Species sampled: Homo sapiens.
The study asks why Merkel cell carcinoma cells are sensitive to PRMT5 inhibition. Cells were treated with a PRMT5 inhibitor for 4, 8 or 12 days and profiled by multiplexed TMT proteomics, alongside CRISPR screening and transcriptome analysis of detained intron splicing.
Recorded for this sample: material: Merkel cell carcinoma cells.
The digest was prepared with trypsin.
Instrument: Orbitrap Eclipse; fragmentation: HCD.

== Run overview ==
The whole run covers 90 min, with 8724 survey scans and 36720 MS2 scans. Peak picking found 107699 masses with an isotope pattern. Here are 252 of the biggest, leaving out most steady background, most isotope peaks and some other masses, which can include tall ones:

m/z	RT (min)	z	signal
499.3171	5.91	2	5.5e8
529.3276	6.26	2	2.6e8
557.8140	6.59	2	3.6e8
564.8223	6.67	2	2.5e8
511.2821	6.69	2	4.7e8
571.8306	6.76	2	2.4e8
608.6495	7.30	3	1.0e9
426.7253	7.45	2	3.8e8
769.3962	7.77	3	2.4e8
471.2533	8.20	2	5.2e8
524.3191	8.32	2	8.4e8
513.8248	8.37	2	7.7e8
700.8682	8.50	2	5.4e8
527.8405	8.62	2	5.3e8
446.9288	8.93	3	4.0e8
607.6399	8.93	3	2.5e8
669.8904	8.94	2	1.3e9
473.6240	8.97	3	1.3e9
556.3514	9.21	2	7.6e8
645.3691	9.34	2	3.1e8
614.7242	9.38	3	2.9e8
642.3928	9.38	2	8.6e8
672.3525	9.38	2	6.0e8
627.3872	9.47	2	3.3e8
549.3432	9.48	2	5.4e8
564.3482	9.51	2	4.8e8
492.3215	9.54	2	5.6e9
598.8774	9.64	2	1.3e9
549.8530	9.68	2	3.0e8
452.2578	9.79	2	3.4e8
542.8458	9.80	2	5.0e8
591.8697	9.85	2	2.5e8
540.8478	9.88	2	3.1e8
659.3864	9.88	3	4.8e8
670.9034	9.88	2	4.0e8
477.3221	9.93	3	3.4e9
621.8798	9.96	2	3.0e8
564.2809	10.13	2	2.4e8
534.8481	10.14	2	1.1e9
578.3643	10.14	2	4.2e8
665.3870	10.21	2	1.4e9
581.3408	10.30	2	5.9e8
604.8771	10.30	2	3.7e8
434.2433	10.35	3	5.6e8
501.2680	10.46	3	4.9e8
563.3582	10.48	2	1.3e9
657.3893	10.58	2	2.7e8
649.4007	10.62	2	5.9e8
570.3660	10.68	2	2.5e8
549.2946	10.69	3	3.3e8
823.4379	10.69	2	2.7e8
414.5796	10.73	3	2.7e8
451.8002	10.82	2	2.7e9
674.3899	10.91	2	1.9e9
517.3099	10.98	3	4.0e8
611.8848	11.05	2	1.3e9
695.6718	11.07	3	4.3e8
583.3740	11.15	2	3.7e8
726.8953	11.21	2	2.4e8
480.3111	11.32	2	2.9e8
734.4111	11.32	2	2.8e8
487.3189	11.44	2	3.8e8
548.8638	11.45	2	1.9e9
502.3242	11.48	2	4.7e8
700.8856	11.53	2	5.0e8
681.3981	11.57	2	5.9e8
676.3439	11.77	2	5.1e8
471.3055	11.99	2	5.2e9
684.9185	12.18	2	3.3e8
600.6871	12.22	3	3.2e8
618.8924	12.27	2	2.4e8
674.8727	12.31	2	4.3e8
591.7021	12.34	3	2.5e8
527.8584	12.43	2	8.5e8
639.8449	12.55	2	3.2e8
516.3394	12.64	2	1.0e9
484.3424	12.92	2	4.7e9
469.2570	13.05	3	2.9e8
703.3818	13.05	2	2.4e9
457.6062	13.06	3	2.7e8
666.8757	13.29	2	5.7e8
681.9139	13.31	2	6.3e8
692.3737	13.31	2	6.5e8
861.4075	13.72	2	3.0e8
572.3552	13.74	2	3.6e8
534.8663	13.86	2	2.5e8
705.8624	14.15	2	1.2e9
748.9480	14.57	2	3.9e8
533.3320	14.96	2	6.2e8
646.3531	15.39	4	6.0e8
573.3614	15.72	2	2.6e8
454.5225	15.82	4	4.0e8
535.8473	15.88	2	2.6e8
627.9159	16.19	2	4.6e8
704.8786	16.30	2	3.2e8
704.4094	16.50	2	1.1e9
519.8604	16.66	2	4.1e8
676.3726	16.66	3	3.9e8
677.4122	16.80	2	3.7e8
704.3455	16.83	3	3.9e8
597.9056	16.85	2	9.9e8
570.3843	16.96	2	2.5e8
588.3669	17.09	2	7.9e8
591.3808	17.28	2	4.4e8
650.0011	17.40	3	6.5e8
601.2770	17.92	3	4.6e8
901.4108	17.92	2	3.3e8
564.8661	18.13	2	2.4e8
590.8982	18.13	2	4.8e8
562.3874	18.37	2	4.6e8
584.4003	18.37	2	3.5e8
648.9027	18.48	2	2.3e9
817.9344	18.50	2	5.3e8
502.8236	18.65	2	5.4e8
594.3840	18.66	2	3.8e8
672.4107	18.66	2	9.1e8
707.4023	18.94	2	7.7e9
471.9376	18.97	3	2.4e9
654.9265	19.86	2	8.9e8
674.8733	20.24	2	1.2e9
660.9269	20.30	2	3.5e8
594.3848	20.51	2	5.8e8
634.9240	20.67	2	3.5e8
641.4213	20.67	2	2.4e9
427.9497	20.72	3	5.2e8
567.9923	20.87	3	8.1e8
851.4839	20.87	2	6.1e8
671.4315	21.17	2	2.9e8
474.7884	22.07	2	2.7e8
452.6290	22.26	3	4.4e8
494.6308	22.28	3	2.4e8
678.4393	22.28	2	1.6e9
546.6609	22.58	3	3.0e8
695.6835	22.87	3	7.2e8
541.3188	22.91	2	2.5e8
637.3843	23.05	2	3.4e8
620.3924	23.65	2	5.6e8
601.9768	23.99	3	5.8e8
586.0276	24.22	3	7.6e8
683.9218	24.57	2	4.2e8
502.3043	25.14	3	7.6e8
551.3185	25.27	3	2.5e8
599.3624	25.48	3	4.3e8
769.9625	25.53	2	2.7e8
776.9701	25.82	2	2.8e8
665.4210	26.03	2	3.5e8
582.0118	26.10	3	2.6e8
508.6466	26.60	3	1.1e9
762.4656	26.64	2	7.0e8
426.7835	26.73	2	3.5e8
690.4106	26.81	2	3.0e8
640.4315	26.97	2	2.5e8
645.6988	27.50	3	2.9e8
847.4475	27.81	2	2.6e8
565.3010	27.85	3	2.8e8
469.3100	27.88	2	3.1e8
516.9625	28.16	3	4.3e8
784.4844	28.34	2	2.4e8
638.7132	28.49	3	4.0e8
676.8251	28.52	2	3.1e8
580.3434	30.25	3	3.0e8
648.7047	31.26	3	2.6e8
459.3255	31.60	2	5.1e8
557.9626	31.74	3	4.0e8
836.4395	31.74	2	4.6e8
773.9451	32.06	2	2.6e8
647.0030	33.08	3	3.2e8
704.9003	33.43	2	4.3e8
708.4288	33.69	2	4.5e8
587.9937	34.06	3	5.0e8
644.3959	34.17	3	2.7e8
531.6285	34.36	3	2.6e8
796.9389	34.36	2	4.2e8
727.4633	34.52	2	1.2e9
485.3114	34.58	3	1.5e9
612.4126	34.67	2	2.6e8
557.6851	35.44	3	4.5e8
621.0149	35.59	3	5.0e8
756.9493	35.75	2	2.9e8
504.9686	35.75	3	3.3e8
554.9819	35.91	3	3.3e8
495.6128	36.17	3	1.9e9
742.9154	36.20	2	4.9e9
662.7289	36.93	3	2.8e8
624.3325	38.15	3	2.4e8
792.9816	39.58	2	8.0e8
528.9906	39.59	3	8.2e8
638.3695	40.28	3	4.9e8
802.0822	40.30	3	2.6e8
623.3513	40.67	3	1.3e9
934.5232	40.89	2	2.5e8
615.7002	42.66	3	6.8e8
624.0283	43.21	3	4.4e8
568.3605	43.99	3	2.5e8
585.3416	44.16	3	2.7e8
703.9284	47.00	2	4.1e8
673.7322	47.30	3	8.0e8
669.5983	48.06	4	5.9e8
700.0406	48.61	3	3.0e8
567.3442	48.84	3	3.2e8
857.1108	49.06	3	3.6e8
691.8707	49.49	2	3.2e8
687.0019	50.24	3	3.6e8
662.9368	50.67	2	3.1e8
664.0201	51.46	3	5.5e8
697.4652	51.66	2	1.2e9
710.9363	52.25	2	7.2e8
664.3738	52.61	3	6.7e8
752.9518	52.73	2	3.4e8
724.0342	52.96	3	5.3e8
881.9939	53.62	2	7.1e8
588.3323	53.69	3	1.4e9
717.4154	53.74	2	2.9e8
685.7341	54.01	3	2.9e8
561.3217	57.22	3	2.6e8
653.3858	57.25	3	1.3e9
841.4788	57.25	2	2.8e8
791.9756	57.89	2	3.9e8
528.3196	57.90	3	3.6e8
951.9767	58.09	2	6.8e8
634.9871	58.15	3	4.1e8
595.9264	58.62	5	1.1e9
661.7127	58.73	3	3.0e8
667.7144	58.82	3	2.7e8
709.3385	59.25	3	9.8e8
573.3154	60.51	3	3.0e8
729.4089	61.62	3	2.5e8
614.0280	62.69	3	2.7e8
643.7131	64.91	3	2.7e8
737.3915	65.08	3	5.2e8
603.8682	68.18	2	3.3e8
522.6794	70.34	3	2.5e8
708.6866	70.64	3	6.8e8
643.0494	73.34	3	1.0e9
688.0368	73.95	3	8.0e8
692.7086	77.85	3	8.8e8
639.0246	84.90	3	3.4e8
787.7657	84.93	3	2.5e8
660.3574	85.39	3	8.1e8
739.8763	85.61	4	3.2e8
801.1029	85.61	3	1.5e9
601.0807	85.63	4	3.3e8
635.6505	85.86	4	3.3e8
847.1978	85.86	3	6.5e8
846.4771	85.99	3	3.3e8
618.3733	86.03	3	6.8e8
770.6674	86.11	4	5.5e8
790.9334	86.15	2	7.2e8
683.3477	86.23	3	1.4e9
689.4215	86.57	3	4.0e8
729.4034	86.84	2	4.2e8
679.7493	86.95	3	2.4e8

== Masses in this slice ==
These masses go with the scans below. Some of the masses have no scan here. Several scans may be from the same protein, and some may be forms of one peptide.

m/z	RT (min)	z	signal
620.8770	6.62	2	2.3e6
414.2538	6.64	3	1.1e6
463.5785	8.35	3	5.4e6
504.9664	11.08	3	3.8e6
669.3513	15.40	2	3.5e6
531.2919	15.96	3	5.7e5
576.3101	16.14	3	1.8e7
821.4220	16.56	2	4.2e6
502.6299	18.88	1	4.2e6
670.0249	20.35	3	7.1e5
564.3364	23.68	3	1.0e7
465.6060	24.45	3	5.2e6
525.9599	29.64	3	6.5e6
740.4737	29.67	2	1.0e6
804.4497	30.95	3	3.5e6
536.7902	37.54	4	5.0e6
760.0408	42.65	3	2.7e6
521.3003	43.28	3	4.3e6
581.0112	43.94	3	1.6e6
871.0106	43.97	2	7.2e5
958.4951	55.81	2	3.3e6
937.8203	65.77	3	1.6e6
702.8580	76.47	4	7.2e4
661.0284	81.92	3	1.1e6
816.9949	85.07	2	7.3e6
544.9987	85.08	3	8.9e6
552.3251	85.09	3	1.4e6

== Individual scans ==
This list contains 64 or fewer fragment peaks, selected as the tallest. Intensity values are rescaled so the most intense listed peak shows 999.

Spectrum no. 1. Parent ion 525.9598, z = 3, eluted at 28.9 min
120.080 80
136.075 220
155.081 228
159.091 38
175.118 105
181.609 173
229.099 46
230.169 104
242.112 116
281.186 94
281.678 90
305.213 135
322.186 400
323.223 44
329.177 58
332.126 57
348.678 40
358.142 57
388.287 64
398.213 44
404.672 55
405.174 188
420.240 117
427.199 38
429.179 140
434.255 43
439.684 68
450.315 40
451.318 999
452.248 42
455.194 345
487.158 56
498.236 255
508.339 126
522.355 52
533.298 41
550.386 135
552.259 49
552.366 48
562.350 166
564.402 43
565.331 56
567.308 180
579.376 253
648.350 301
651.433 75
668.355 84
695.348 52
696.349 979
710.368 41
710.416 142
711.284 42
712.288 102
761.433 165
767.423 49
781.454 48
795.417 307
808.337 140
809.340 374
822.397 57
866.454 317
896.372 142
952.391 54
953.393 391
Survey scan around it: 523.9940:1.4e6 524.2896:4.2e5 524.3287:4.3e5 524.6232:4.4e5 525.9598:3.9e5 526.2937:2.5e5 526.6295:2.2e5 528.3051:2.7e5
Identified fragments: imm F at 120.080; y2-17^2 at 281.678; intact tag at 305.213; b1 at 420.240; y1 at 451.318; y2-17 at 562.350; b2 at 567.308; y2 at 579.376; a3 at 668.355; b3 at 696.349; y3 at 710.416; a4 at 767.423; y4 at 781.454; b4 at 795.417; b5 at 866.454
Best candidate: [TMTpro]-DFEVAMQK[TMTpro]
Reliability: 99%
Protein: ATPase family AAA domain-containing protein 2 (ATAD2, Q6PL18)

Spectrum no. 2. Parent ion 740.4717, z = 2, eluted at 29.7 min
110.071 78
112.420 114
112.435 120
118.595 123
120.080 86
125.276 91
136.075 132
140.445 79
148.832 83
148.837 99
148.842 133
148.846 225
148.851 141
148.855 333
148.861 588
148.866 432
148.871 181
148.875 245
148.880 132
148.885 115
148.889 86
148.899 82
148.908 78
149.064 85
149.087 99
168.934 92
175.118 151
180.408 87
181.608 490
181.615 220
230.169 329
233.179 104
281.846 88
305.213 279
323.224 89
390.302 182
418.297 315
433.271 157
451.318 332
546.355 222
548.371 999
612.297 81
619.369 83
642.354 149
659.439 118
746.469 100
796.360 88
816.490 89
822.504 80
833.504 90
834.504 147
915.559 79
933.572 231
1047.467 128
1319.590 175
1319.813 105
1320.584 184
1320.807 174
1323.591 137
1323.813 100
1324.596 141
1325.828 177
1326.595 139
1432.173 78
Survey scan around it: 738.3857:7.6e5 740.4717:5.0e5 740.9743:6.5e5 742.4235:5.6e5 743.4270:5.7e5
Identified fragments: intact tag at 305.213; a1 at 390.302; b1 at 418.297; y1 at 451.318; b2 at 546.355; y2 at 548.371; b3 at 659.439; b4 at 746.469; b5 at 833.504
Best candidate: [TMTpro]-IQLSSVPK[TMTpro]
Reliability: 99%
Protein: Meiosis regulator and mRNA stability factor 1 (MARF1, Q9Y4F3)

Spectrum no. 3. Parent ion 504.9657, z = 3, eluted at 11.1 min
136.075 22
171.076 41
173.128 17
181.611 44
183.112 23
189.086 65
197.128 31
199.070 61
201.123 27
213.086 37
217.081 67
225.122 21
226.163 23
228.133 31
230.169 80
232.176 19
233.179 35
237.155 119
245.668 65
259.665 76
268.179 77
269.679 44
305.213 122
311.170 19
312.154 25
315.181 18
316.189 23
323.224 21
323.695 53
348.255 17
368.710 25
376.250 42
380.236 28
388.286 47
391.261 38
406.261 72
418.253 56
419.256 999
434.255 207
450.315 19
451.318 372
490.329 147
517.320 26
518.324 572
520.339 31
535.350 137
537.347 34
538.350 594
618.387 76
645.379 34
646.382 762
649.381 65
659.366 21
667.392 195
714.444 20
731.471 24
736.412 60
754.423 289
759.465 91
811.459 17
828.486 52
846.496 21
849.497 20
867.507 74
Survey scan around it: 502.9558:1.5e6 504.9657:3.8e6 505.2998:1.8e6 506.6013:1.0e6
Identified fragments: int. LS-28 at 173.128; int. LS-18 at 183.112; int. SE-28 at 189.086; int. SE-18 at 199.070; int. LS at 201.123; int. SE at 217.081; y1^2 at 226.163; int. VQ at 228.133; y2^2 at 269.679; intact tag at 305.213; y4-18^2 at 368.710; a1 at 391.261; b1 at 419.256; y5^2 at 434.255; y1 at 451.318; a2 at 490.329; b2 at 518.324; y2-18 at 520.339; y2 at 538.350; a3 at 618.387; b3 at 646.382; y3-18 at 649.381; y3 at 667.392; a4 at 731.471; y4-18 at 736.412; y4 at 754.423; b4 at 759.465; b5-18 at 828.486; b5 at 846.496; y5-18 at 849.497; y5 at 867.507
Best candidate: [TMTpro]-NVQLSESK[TMTpro]
Reliability: 99%
Protein: Serine/threonine-protein kinase RIO1 (RIOK1, Q9BRS2)

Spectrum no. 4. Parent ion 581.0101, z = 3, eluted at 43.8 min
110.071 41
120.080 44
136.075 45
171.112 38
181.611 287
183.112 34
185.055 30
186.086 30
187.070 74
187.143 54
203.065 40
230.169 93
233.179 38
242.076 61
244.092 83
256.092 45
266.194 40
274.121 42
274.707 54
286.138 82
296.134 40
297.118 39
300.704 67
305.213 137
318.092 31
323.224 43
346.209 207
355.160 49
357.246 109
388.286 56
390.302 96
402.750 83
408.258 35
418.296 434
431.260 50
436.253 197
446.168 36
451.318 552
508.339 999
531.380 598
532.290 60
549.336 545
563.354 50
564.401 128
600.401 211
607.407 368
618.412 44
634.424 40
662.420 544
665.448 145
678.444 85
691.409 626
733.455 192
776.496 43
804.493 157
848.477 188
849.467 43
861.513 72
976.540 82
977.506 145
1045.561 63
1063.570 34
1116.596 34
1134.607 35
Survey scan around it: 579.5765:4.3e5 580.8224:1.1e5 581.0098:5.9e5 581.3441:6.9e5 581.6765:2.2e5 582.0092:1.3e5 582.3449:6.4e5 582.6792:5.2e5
Identified fragments: int. LG at 171.112; int. DS-18 at 185.055; int. DS at 203.065; int. IC[Carbamidomethyl] at 274.121; int. LGD at 286.138; intact tag at 305.213; a1 at 390.302; b1 at 418.296; int. C[Carbamidomethyl]LGD at 446.168; y1 at 451.318; y2 at 508.339; b2 at 531.380; y3 at 607.407; y4 at 678.444; b3 at 691.409; a4 at 776.496; b4 at 804.493; b5 at 861.513; b6 at 976.540; b7-18 at 1045.561; b7 at 1063.570; b8-18 at 1116.596; b8 at 1134.607
Best candidate: [TMTpro]-IIC[Carbamidomethyl]LGDSAVGK[TMTpro]
Reliability: 99%
Protein: Isoform 2 of Rab-like protein 2A (RABL2A, Q9UBK7-2) (or a close relative)

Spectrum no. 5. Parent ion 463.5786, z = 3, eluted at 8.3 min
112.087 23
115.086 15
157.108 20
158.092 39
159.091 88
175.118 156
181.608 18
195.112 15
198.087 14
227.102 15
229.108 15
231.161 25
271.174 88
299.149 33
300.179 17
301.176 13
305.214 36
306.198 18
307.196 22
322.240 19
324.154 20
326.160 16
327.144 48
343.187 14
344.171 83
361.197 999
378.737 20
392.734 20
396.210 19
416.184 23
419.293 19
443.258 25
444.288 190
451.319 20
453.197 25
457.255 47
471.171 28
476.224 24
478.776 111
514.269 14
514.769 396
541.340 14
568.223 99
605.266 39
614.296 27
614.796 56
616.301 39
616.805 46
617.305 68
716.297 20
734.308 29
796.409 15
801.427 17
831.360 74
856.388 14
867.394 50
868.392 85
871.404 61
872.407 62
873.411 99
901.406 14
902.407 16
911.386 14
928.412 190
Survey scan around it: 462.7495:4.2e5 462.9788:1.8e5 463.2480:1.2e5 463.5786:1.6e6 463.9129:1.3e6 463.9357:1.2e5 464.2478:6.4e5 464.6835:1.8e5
Identified fragments: imm R-17 at 112.087; y1-18 at 157.108; y1-17 at 158.092; imm W at 159.091; y1 at 175.118; int. PP at 195.112; int. PE at 227.102; b1^2 at 231.161; b2-17^2 at 271.174; intact tag at 305.214; int. PPE at 324.154; y2-18 at 343.187; y2-17 at 344.171; y2 at 361.197; b4^2 at 392.734; y6^2 at 416.184; int. PPEE at 453.197; b5^2 at 457.255; int. PEED at 471.171; y3 at 476.224; b6^2 at 514.769; b2-17 at 541.340; int. PPEED at 568.223; y4 at 605.266; y5-18 at 716.297; y5 at 734.308; y6 at 831.360; y7-17 at 911.386; y7 at 928.412
Best candidate: [TMTpro]-RPPEEDWR
Reliability: 99%
Protein: RNA-binding protein 12B (RBM12B, Q8IXT5)

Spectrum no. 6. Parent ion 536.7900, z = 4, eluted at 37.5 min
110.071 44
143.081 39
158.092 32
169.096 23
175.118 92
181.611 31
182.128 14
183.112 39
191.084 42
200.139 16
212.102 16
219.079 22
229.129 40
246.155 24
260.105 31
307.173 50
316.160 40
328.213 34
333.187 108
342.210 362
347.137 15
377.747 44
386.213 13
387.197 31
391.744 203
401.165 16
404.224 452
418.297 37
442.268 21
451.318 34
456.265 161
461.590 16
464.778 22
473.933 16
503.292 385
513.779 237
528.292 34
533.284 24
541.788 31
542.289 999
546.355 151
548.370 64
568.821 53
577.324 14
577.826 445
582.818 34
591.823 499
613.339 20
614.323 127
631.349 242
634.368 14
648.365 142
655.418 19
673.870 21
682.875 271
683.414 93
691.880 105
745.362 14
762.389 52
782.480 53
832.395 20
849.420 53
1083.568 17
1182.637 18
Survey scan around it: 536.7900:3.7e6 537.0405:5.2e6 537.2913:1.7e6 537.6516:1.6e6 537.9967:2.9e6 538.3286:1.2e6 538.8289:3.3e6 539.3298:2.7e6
Identified fragments: imm H at 110.071; y1-17 at 158.092; y1 at 175.118; int. SM-28 at 191.084; int. SM at 219.079; y2-17 at 229.129; y2 at 246.155; int. MQ at 260.105; y6-18^2 at 307.173; y3-17 at 316.160; y3 at 333.187; b3^2 at 342.210; int. SMQ at 347.137; y4-18 at 386.213; y4-17 at 387.197; b4^2 at 391.744; int. VEDG at 401.165; y4 at 404.224; b1 at 418.297; b5^2 at 456.265; y5 at 503.292; b6^2 at 513.779; b7-18^2 at 533.284; b7^2 at 542.289; b2 at 546.355; b8-18^2 at 582.818; b8^2 at 591.823; y6-18 at 613.339; y6-17 at 614.323; y6 at 631.349; b9^2 at 648.365; a3 at 655.418; b10-18^2 at 682.875; b3 at 683.414; b10^2 at 691.880; y7-17 at 745.362; y7 at 762.389; b4 at 782.480; y8-17 at 832.395; y8 at 849.420; b7 at 1083.568; b8 at 1182.637
Best candidate: [TMTpro]-LQHVEDGVLSMQVASAR
Reliability: 99%
Protein: Cytoskeleton-associated protein 4 (CKAP4, Q07065)

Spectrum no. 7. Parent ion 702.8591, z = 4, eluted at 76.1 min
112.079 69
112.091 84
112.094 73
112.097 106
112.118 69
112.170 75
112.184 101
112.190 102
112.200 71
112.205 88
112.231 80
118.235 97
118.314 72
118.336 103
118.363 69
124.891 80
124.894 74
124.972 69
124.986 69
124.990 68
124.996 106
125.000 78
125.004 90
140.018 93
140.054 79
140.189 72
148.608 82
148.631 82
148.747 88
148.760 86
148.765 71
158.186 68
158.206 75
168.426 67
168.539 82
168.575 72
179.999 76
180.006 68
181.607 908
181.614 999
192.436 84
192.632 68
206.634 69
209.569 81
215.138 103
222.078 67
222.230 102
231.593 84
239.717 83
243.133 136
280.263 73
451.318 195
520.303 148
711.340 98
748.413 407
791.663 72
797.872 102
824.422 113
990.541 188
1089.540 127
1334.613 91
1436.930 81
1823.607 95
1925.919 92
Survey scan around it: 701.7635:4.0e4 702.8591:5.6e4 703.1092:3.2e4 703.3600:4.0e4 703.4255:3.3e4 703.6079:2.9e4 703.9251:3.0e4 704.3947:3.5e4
Identified fragments: b2 at 520.303; y6 at 711.340; b4 at 748.413; y7 at 824.422; b6 at 990.541; y10 at 1089.540; y12 at 1334.613
Best candidate: [TMTpro]-SQLDLELEIENMGAHLNAYTSR
Reliability: 90%
Protein: Mitochondrial-processing peptidase subunit beta (PMPCB, O75439)

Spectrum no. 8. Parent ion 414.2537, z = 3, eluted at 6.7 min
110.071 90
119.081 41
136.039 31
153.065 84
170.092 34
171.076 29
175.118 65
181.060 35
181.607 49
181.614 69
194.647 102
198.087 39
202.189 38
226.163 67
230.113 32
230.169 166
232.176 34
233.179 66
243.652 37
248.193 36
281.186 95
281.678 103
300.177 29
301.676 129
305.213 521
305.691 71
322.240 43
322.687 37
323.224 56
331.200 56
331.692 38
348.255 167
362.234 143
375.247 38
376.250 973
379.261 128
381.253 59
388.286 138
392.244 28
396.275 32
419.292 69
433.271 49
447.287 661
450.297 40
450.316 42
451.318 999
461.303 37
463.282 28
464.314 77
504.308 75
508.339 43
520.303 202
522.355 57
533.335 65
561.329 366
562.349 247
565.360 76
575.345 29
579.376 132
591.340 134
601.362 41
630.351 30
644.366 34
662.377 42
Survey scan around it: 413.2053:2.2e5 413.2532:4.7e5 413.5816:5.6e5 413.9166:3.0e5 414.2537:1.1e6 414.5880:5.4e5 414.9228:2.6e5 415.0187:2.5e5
Identified fragments: y1^2 at 226.163; y2-17^2 at 281.678; intact tag at 305.213; b1 at 392.244; y1 at 451.318; b2 at 463.282; b3 at 520.303; y2-17 at 562.349; y2 at 579.376; b4 at 591.340; b5-18 at 644.366; b5 at 662.377
Best candidate: [TMTpro]-SAGAAQK[TMTpro]
Reliability: 98%
Protein: ATPase family AAA domain-containing protein 2 (ATAD2, Q6PL18)

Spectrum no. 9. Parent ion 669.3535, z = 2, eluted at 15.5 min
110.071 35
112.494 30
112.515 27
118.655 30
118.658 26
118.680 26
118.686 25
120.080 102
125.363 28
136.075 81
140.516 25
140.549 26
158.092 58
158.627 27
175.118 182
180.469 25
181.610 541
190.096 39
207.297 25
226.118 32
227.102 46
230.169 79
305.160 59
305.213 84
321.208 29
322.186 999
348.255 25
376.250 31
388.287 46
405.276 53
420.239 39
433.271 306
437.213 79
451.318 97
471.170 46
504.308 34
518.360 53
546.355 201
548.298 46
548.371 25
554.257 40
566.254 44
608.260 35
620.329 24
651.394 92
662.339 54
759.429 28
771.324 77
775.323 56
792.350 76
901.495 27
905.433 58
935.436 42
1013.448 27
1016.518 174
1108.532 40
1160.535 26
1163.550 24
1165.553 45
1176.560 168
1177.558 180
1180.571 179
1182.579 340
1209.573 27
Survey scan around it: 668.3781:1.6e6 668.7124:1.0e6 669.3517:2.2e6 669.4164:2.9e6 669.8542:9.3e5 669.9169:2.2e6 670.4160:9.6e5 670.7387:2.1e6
Identified fragments: imm F at 120.080; y1-17 at 158.092; y1 at 175.118; int. PE at 227.102; y2-17 at 305.160; intact tag at 305.213; y2 at 322.186; a1 at 405.276; b1 at 433.271; y3 at 437.213; int. PEED at 471.170; a2 at 518.360; b2 at 546.355; y4 at 566.254; y6-17 at 775.323; y6 at 792.350; b5 at 901.495; y7 at 905.433; b6 at 1016.518
Best candidate: [TMTpro]-QLPEEDFR
Reliability: 99%
Protein: RNA-binding protein 12B (RBM12B, Q8IXT5)

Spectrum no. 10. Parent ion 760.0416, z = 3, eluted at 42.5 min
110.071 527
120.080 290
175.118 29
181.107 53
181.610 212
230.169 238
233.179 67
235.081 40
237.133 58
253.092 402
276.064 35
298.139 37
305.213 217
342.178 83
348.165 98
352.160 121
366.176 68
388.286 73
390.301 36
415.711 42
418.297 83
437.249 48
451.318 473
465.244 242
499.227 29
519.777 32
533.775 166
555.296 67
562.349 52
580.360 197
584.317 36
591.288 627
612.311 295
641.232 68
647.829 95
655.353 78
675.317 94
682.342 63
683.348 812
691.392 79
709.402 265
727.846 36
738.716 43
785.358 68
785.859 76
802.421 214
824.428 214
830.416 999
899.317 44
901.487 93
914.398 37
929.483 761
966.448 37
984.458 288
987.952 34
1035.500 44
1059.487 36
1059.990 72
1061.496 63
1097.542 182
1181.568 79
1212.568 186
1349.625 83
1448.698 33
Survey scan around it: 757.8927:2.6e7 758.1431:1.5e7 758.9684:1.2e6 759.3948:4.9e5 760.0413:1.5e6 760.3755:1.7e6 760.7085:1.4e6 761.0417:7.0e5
Identified fragments: imm H at 110.071; imm F at 120.080; int. VH at 237.133; int. HD at 253.092; int. C[Carbamidomethyl]D at 276.064; intact tag at 305.213; int. VHD at 352.160; int. HDL at 366.176; a1 at 437.249; y1 at 451.318; b1 at 465.244; int. FVHD at 499.227; b6^2 at 533.775; y2-18 at 562.349; y2 at 580.360; a2 at 584.317; b7^2 at 591.288; b2 at 612.311; b8^2 at 647.829; a3 at 655.353; y8^2 at 675.317; b3 at 683.348; y3-18 at 691.392; y3 at 709.402; b9^2 at 727.846; b10^2 at 785.358; b10^2 isotope at 785.859; a4 at 802.421; y4 at 824.428; b4 at 830.416; a5 at 901.487; b12^2 at 914.398; b5 at 929.483; y5-18 at 966.448; y5 at 984.458; y6 at 1097.542; b7 at 1181.568; y7 at 1212.568; y8 at 1349.625; y9 at 1448.698
Best candidate: [TMTpro]-C[Carbamidomethyl]FAFVHDLC[Carbamidomethyl]DEEK[TMTpro]
Reliability: 99%
Protein: tRNA N(3)-cytidine methyltransferase METTL2A (METTL2A, Q96IZ6) (or a close relative)

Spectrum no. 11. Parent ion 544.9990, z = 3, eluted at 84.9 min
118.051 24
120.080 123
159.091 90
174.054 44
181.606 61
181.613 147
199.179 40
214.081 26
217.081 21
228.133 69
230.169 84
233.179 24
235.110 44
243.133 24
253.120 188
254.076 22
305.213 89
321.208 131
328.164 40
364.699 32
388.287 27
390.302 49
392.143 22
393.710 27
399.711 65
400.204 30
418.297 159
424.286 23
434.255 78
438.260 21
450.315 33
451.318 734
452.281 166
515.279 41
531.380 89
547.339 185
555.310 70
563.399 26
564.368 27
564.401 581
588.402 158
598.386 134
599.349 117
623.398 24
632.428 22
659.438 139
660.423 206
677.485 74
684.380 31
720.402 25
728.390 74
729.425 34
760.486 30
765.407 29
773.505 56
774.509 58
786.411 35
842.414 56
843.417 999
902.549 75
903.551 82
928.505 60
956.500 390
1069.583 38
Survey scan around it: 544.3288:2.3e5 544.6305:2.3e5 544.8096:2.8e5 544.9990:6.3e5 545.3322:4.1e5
Identified fragments: imm F at 120.080; intact tag at 305.213; int. FED at 392.143; a1 at 424.286; y1 at 451.318; b1 at 452.281; y2 at 564.401; b2 at 599.349; y3 at 677.485; b3 at 728.390; b4 at 843.417; a5 at 928.505; b5 at 956.500; b6 at 1069.583
Best candidate: [TMTpro]-FFEDLILK[TMTpro]
Reliability: 99%
Protein: ATPase family AAA domain-containing protein 2 (ATAD2, Q6PL18)

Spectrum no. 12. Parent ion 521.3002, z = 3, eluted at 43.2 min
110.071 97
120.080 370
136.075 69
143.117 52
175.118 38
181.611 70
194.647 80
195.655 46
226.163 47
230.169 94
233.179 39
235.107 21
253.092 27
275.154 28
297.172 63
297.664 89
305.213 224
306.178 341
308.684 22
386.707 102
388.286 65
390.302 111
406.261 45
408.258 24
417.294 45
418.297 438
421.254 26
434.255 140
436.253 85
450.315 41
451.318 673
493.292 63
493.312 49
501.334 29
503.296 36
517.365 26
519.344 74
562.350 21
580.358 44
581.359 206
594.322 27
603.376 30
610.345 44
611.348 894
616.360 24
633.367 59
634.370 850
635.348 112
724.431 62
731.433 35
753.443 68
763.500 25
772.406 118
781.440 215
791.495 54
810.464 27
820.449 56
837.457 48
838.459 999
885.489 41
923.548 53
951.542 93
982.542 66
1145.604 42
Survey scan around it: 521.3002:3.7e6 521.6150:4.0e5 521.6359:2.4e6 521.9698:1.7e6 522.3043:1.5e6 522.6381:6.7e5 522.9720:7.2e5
Identified fragments: imm F at 120.080; y1^2 at 226.163; y2-17^2 at 297.664; intact tag at 305.213; y2^2 at 306.178; a1 at 390.302; b1 at 418.297; y1 at 451.318; b2-18 at 501.334; b2 at 519.344; y2-17 at 594.322; y2 at 611.348; b3-18 at 616.360; b3 at 634.370; y3 at 724.431; a4 at 753.443; b4 at 781.440; a5 at 810.464; b5-18 at 820.449; b5 at 838.459; a6 at 923.548; b6 at 951.542
Best candidate: [TMTpro]-ITDFGLC[Carbamidomethyl]K[TMTpro]
Reliability: 50%
Alternatives: [TMTpro]-LTDFGLC[Carbamidomethyl]K[TMTpro] (50%)
Protein: RAC-alpha serine/threonine-protein kinase (AKT1, P31749) (or a close relative)

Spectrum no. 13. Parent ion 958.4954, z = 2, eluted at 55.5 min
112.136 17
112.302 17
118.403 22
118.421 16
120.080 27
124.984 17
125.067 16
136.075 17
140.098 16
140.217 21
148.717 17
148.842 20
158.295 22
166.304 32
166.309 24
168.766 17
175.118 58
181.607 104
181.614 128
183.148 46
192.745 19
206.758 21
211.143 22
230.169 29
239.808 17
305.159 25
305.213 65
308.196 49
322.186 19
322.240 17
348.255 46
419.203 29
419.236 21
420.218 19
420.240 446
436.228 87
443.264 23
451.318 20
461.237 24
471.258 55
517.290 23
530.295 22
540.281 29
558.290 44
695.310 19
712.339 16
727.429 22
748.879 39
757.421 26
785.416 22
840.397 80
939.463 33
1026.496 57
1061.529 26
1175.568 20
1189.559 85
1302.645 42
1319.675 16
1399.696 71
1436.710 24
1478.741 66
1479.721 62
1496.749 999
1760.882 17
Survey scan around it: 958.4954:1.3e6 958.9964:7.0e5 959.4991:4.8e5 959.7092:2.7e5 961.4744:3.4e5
Identified fragments: imm F at 120.080; imm Y at 136.075; y1 at 175.118; int. PI-28 at 183.148; int. PI at 211.143; y2-17 at 305.159; intact tag at 305.213; int. PPI at 308.196; y2 at 322.186; y3-17 at 419.203; b1 at 420.240; y3 at 436.228; int. PIYS at 461.237; int. PPIY at 471.258; b2 at 517.290; int. PPIYS at 558.290; y5-17 at 695.310; y5 at 712.339; b4 at 727.429; y13^2 at 748.879; y7 at 840.397; y8 at 939.463; y9 at 1026.496; y10 at 1189.559; y11 at 1302.645; y12 at 1399.696; y13-18 at 1478.741; y13-17 at 1479.721; y13 at 1496.749
Best candidate: [TMTpro]-DPPIYSVGAFENFR
Reliability: 99%
Protein: RNA-binding protein 12B (RBM12B, Q8IXT5)

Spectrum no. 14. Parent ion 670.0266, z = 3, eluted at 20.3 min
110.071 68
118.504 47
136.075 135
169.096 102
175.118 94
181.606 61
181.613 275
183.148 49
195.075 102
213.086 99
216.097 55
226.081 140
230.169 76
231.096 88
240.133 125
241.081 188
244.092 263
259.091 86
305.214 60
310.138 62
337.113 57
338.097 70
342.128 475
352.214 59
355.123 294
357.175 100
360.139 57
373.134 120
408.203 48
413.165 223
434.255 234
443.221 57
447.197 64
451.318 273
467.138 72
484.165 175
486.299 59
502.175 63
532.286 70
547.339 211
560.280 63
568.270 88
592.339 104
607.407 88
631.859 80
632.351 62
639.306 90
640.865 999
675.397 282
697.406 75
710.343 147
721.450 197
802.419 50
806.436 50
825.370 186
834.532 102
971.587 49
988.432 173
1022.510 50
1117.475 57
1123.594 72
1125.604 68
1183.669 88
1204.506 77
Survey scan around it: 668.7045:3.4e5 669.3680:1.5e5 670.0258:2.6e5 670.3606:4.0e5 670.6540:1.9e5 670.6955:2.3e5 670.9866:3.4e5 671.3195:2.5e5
Identified fragments: imm H at 110.071; int. PD at 213.086; int. EN-28 at 216.097; int. EN-18 at 226.081; a2 at 231.096; b2-18 at 241.081; int. EN at 244.092; b2 at 259.091; intact tag at 305.214; int. PPD at 310.138; b3-18 at 355.123; int. NEI at 357.175; b3 at 373.134; int. PPDH at 447.197; y1 at 451.318; b4-18 at 484.165; y6^2 at 486.299; b4 at 502.175; int. PPDHL at 560.280; y8^2 at 592.339; y3 at 607.407; y9-18^2 at 631.859; y9-17^2 at 632.351; y9^2 at 640.865; y10^2 at 697.406; y4 at 721.450; y5 at 834.532; y6 at 971.587; y8 at 1183.669
Best candidate: EENEILPPDHLNGVK[TMTpro]
Reliability: 99%
Protein: 45 kDa calcium-binding protein (SDF4, Q9BRK5)

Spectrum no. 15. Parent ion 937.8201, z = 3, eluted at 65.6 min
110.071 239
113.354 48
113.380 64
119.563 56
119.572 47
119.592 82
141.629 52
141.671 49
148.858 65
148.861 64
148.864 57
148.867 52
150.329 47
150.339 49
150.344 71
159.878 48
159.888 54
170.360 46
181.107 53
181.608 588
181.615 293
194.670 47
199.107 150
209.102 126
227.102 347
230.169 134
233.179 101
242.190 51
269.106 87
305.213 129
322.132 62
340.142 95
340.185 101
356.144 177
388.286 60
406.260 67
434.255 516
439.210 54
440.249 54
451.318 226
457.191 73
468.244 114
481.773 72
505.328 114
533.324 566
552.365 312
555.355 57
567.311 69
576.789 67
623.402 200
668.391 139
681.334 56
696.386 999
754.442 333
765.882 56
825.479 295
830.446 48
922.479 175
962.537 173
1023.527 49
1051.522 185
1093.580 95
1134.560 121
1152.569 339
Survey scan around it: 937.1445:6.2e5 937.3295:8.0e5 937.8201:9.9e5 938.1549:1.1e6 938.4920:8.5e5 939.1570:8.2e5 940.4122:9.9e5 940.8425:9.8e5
Identified fragments: imm H at 110.071; int. HA-28 at 181.107; int. TP at 199.107; int. HA at 209.102; int. PE at 227.102; int. MH at 269.106; intact tag at 305.213; int. MHA at 340.142; int. PEL at 340.185; int. PEE at 356.144; a1 at 406.260; b1 at 434.255; int. AVMH at 439.210; y1 at 451.318; int. PEET at 457.191; int. PELGA at 468.244; y6^2 at 481.773; a2 at 505.328; b2 at 533.324; y2 at 552.365; int. PELGAV at 567.311; y3 at 623.402; a3 at 668.391; b3 at 696.386; y4 at 754.442; y5 at 825.479; y13^2 at 830.446; b5 at 922.479; y6 at 962.537; a6 at 1023.527; b6 at 1051.522; y7 at 1093.580; b7-18 at 1134.560; b7 at 1152.569
Best candidate: [TMTpro]-EVYPEETPELGAVMHAMATK[TMTpro]
Reliability: 99%
Protein: Glycosaminoglycan xylosylkinase (FAM20B, O75063)

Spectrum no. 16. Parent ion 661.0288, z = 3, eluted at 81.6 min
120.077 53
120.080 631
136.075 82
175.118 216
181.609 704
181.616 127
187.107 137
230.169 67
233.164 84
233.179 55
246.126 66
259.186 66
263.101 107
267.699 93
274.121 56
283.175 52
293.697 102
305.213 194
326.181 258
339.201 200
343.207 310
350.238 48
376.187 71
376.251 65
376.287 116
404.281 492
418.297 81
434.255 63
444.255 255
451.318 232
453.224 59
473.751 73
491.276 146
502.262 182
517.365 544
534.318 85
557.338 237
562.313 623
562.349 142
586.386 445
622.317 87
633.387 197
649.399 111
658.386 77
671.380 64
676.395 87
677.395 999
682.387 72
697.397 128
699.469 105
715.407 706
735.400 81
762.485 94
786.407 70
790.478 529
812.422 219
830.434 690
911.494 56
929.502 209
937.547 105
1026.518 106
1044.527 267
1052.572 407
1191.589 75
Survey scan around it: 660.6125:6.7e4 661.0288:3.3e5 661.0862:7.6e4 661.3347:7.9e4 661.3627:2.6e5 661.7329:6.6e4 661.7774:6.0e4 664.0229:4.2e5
Identified fragments: imm F at 120.080; y1 at 175.118; int. LC[Carbamidomethyl]-28 at 246.126; int. FD at 263.101; int. LC[Carbamidomethyl] at 274.121; intact tag at 305.213; y3-17 at 326.181; y3 at 343.207; int. LFD at 376.187; a1 at 376.287; b1 at 404.281; y4 at 444.255; b2 at 517.365; y5 at 557.338; a3 at 649.399; y6 at 658.386; b3 at 677.395; y7-18 at 697.397; y7 at 715.407; a4 at 762.485; b4 at 790.478; y8-18 at 812.422; y8 at 830.434; y9-18 at 911.494; y9 at 929.502; b5 at 937.547; y10-18 at 1026.518; y10 at 1044.527; b6 at 1052.572; y11 at 1191.589
Best candidate: [TMTpro]-VLC[Carbamidomethyl]LFDVDGTLTPAR
Reliability: 99%
Protein: Phosphomannomutase 1 (PMM1, Q92871)

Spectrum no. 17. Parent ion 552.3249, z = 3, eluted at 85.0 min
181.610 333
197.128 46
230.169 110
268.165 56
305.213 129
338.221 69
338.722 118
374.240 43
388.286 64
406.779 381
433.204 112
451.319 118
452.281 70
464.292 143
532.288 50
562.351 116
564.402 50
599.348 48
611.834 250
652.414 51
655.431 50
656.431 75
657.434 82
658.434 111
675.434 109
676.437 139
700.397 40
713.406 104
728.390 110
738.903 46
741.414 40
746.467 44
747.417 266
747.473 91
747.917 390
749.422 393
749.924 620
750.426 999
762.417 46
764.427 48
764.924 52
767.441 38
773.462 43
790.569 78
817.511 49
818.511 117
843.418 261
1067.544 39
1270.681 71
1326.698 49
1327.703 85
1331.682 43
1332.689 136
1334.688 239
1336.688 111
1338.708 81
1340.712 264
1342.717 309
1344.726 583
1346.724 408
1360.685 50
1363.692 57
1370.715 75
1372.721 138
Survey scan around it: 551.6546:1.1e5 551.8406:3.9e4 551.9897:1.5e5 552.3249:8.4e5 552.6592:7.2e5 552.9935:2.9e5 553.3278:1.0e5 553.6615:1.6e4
Identified fragments: intact tag at 305.213; y1 at 451.319; b1 at 452.281; y5^2 at 464.292; y2 at 564.402; b2 at 599.348; a3 at 700.397; b3 at 728.390; y4 at 790.569
Best candidate: [TMTpro]-FFEDLILK[TMTpro], carrying a sodium ion in place of a proton (+21.982 Da) at an undetermined site
Reliability: 40%
Alternatives: none of these (60%)
Protein: ATPase family AAA domain-containing protein 2 (ATAD2, Q6PL18), if the peptide is right

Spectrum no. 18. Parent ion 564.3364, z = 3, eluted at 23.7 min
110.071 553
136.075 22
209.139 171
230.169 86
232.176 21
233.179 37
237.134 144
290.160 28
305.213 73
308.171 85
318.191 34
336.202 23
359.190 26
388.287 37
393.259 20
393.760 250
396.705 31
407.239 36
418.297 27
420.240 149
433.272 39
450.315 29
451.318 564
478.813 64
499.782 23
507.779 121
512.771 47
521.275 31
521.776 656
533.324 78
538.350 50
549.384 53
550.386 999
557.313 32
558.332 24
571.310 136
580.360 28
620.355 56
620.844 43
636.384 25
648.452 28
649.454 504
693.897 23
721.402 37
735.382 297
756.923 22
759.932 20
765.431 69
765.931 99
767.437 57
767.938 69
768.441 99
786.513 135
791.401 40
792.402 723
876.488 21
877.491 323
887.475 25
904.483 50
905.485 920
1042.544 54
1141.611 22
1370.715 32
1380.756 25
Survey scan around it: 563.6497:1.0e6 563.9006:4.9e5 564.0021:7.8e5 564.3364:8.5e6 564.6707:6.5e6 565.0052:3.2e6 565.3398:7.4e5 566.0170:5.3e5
Identified fragments: imm H at 110.071; int. HV-28 at 209.139; int. HV at 237.134; intact tag at 305.213; int. GIH at 308.171; int. HVV at 336.202; y4^2 at 393.760; int. GIHV at 407.239; b1 at 420.240; y1 at 451.318; y6^2 at 478.813; b7-18^2 at 512.771; b7^2 at 521.776; b2 at 533.324; y2 at 550.386; precursor-18^3 at 558.332; b8^2 at 571.310; b3 at 620.355; b9^2 at 620.844; y9^2 at 636.384; y3 at 649.454; b4 at 735.382; y4 at 786.513; b5 at 792.402; a6 at 877.491; b6-18 at 887.475; b6 at 905.485; b7 at 1042.544; b8 at 1141.611
Best candidate: [TMTpro]-DLSDGIHVVK[TMTpro]
Reliability: 99%
Protein: Cytoskeleton-associated protein 4 (CKAP4, Q07065)

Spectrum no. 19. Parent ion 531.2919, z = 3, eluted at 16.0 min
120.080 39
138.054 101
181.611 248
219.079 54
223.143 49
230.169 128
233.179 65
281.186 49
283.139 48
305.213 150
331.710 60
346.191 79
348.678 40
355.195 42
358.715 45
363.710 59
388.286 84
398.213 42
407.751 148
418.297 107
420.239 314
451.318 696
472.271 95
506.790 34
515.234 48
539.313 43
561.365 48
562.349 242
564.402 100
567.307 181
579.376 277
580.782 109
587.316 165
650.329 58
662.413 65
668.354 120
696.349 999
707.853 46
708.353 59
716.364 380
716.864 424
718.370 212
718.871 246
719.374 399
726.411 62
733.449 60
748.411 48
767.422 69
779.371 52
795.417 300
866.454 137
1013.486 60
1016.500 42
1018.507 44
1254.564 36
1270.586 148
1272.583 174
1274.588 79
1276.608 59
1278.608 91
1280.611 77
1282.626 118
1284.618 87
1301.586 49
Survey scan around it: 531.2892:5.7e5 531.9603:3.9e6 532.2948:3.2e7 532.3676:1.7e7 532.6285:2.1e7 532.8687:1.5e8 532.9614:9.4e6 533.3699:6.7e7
Against scan 1, this peptide measures about 16.00 Da heavier. Shared peaks include that scan's b1, b2, b3, b4, b5, y1 and y2. Shifted by that mass: scan 1's y3 to 726.411.
Identified fragments: imm F at 120.080; int. AM[Oxidation] at 219.079; intact tag at 305.213; y3-64^2 at 331.710; y3-17^2 at 355.195; y3^2 at 363.710; b1 at 420.239; y1 at 451.318; a2 at 539.313; y2-18 at 561.365; y2-17 at 562.349; b2 at 567.307; y2 at 579.376; y3-64 at 662.413; a3 at 668.354; b3 at 696.349; y3 at 726.411; y4-64 at 733.449; a4 at 767.422; b4 at 795.417; b5 at 866.454; b6 at 1013.486
Best candidate: [TMTpro]-DFEVAM[Oxidation]QK[TMTpro]
Reliability: 99%
Protein: ATPase family AAA domain-containing protein 2 (ATAD2, Q6PL18)

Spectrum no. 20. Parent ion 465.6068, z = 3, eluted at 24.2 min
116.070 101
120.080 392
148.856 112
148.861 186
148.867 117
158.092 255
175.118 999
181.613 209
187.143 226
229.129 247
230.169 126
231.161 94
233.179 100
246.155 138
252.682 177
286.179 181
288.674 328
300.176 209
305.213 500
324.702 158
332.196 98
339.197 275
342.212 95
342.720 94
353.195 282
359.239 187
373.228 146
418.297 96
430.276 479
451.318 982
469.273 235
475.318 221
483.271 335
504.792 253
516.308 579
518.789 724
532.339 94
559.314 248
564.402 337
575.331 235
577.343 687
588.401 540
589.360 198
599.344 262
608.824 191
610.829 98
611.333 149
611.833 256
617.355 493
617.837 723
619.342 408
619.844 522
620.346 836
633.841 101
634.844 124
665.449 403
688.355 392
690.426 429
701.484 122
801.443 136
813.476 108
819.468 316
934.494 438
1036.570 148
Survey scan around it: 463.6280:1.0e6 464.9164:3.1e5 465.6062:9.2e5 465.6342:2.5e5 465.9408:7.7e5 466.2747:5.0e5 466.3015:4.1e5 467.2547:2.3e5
Identified fragments: imm F at 120.080; y1-17 at 158.092; y1 at 175.118; y2-17 at 229.129; b1^2 at 231.161; y2 at 246.155; b2^2 at 288.674; intact tag at 305.213; int. LFA at 332.196; y3-17 at 342.212; b3^2 at 353.195; y3 at 359.239; y4 at 430.276; b5^2 at 483.271; b6^2 at 518.789; b2-17 at 559.314; b7^2 at 575.331; y5 at 577.343; b3-17 at 688.355; y6 at 690.426; b4-17 at 801.443; y7 at 819.468; y8 at 934.494; b6 at 1036.570
Best candidate: [TMTpro]-RDELFALAR
Reliability: 99%
Protein: NGFI-A-binding protein 1 (NAB1, Q13506)

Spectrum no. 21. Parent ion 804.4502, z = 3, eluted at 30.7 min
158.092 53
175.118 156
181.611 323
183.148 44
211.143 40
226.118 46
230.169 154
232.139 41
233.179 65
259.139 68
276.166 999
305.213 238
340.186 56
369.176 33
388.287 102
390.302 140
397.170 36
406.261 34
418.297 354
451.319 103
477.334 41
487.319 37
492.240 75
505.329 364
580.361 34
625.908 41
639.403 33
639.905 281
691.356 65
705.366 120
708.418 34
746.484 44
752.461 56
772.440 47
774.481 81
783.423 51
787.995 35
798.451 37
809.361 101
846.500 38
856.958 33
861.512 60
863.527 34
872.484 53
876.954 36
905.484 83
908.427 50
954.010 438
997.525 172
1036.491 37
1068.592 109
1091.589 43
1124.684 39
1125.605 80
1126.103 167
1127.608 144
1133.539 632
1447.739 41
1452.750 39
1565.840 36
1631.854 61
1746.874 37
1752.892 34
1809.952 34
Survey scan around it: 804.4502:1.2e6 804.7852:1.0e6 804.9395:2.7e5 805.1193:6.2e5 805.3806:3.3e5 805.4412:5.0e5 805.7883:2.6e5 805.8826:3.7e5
Identified fragments: y1-17 at 158.092; y1 at 175.118; int. PQ at 226.118; y2-17 at 259.139; y2 at 276.166; intact tag at 305.213; a1 at 390.302; b1 at 418.297; a2 at 477.334; b2-18 at 487.319; y4 at 492.240; b2 at 505.329; b6^2 at 639.905; b8^2 at 752.461; int. PPFK[TMTpro] at 774.481; y11^2 at 783.423; precursor-18^3 at 798.451; y7 at 809.361; b5 at 846.500; y12^2 at 856.958; y13^2 at 905.484; y8 at 908.427; y14^2 at 954.010; y15^2 at 997.525; y9 at 1036.491; b14^2 at 1068.592; y10 at 1133.539; y11 at 1565.840; y13 at 1809.952
Best candidate: [TMTpro]-LSPPFK[TMTpro]PQVTSETDTR
Reliability: 99%
Protein: RAC-alpha serine/threonine-protein kinase (AKT1, P31749)

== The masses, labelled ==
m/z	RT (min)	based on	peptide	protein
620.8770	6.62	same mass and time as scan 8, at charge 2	[TMTpro]-SAGAAQK[TMTpro]	ATAD2
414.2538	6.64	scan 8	[TMTpro]-SAGAAQK[TMTpro]	ATAD2
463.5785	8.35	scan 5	[TMTpro]-RPPEEDWR	RBM12B
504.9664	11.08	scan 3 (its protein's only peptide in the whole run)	[TMTpro]-NVQLSESK[TMTpro]	RIOK1 (rests on one peptide)
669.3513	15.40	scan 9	[TMTpro]-QLPEEDFR	RBM12B
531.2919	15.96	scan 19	[TMTpro]-DFEVAM[Oxidation]QK[TMTpro]	ATAD2
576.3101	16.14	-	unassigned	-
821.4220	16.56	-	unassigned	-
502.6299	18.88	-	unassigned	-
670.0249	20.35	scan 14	EENEILPPDHLNGVK[TMTpro]	SDF4
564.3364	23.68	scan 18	[TMTpro]-DLSDGIHVVK[TMTpro]	CKAP4
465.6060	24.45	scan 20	[TMTpro]-RDELFALAR	NAB1
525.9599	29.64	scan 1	[TMTpro]-DFEVAMQK[TMTpro]	ATAD2
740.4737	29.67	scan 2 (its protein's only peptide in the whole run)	[TMTpro]-IQLSSVPK[TMTpro]	MARF1 (rests on one peptide)
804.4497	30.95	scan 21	[TMTpro]-LSPPFK[TMTpro]PQVTSETDTR	AKT1
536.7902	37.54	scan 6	[TMTpro]-LQHVEDGVLSMQVASAR	CKAP4
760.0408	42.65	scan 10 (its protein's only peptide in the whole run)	[TMTpro]-C[Carbamidomethyl]FAFVHDLC[Carbamidomethyl]DEEK[TMTpro]	METTL2A (or a close relative) (rests on one peptide)
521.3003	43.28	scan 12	[TMTpro]-ITDFGLC[Carbamidomethyl]K[TMTpro] (I or L uncertain)	AKT1 (or a close relative)
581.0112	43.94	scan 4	[TMTpro]-IIC[Carbamidomethyl]LGDSAVGK[TMTpro]	RABL2A (or a close relative)
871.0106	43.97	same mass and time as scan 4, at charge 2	[TMTpro]-IIC[Carbamidomethyl]LGDSAVGK[TMTpro]	RABL2A (or a close relative)
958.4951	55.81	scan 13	[TMTpro]-DPPIYSVGAFENFR	RBM12B
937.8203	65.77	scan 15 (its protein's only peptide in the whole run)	[TMTpro]-EVYPEETPELGAVMHAMATK[TMTpro]	FAM20B (rests on one peptide)
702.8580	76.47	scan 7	[TMTpro]-SQLDLELEIENMGAHLNAYTSR	PMPCB
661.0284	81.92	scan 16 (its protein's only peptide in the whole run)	[TMTpro]-VLC[Carbamidomethyl]LFDVDGTLTPAR	PMM1 (rests on one peptide)
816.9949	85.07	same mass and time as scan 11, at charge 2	[TMTpro]-FFEDLILK[TMTpro]	ATAD2
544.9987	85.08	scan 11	[TMTpro]-FFEDLILK[TMTpro]	ATAD2
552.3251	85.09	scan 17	[TMTpro]-FFEDLILK[TMTpro] with a sodium ion in place of a proton (+21.982 Da); the site is not settled (only a guess)	ATAD2, if the peptide is right

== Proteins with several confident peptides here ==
- Scans 1, 8, 11 and 19: 3 peptides of ATPase family AAA domain-containing protein 2 (ATAD2, Q6PL18). These scans cover residues 41-47, 678-685 and 932-939 of its 1390 residues. Scan 17 may belong here too.
- Scans 5, 9 and 13: 3 peptides of RNA-binding protein 12B (RBM12B, Q8IXT5). These scans cover residues 515-528, 645-652 and 669-676 of its 1001 residues.
- Scans 6 and 18: 2 peptides of Cytoskeleton-associated protein 4 (CKAP4, Q07065). These scans cover residues 214-223 and 413-429 of its 602 residues.
- Scans 12 and 21: 2 peptides of RAC-alpha serine/threonine-protein kinase (AKT1, P31749). These scans cover residues 290-297 and 421-436 of its 480 residues. 1 of the peptides could also come from a close relative.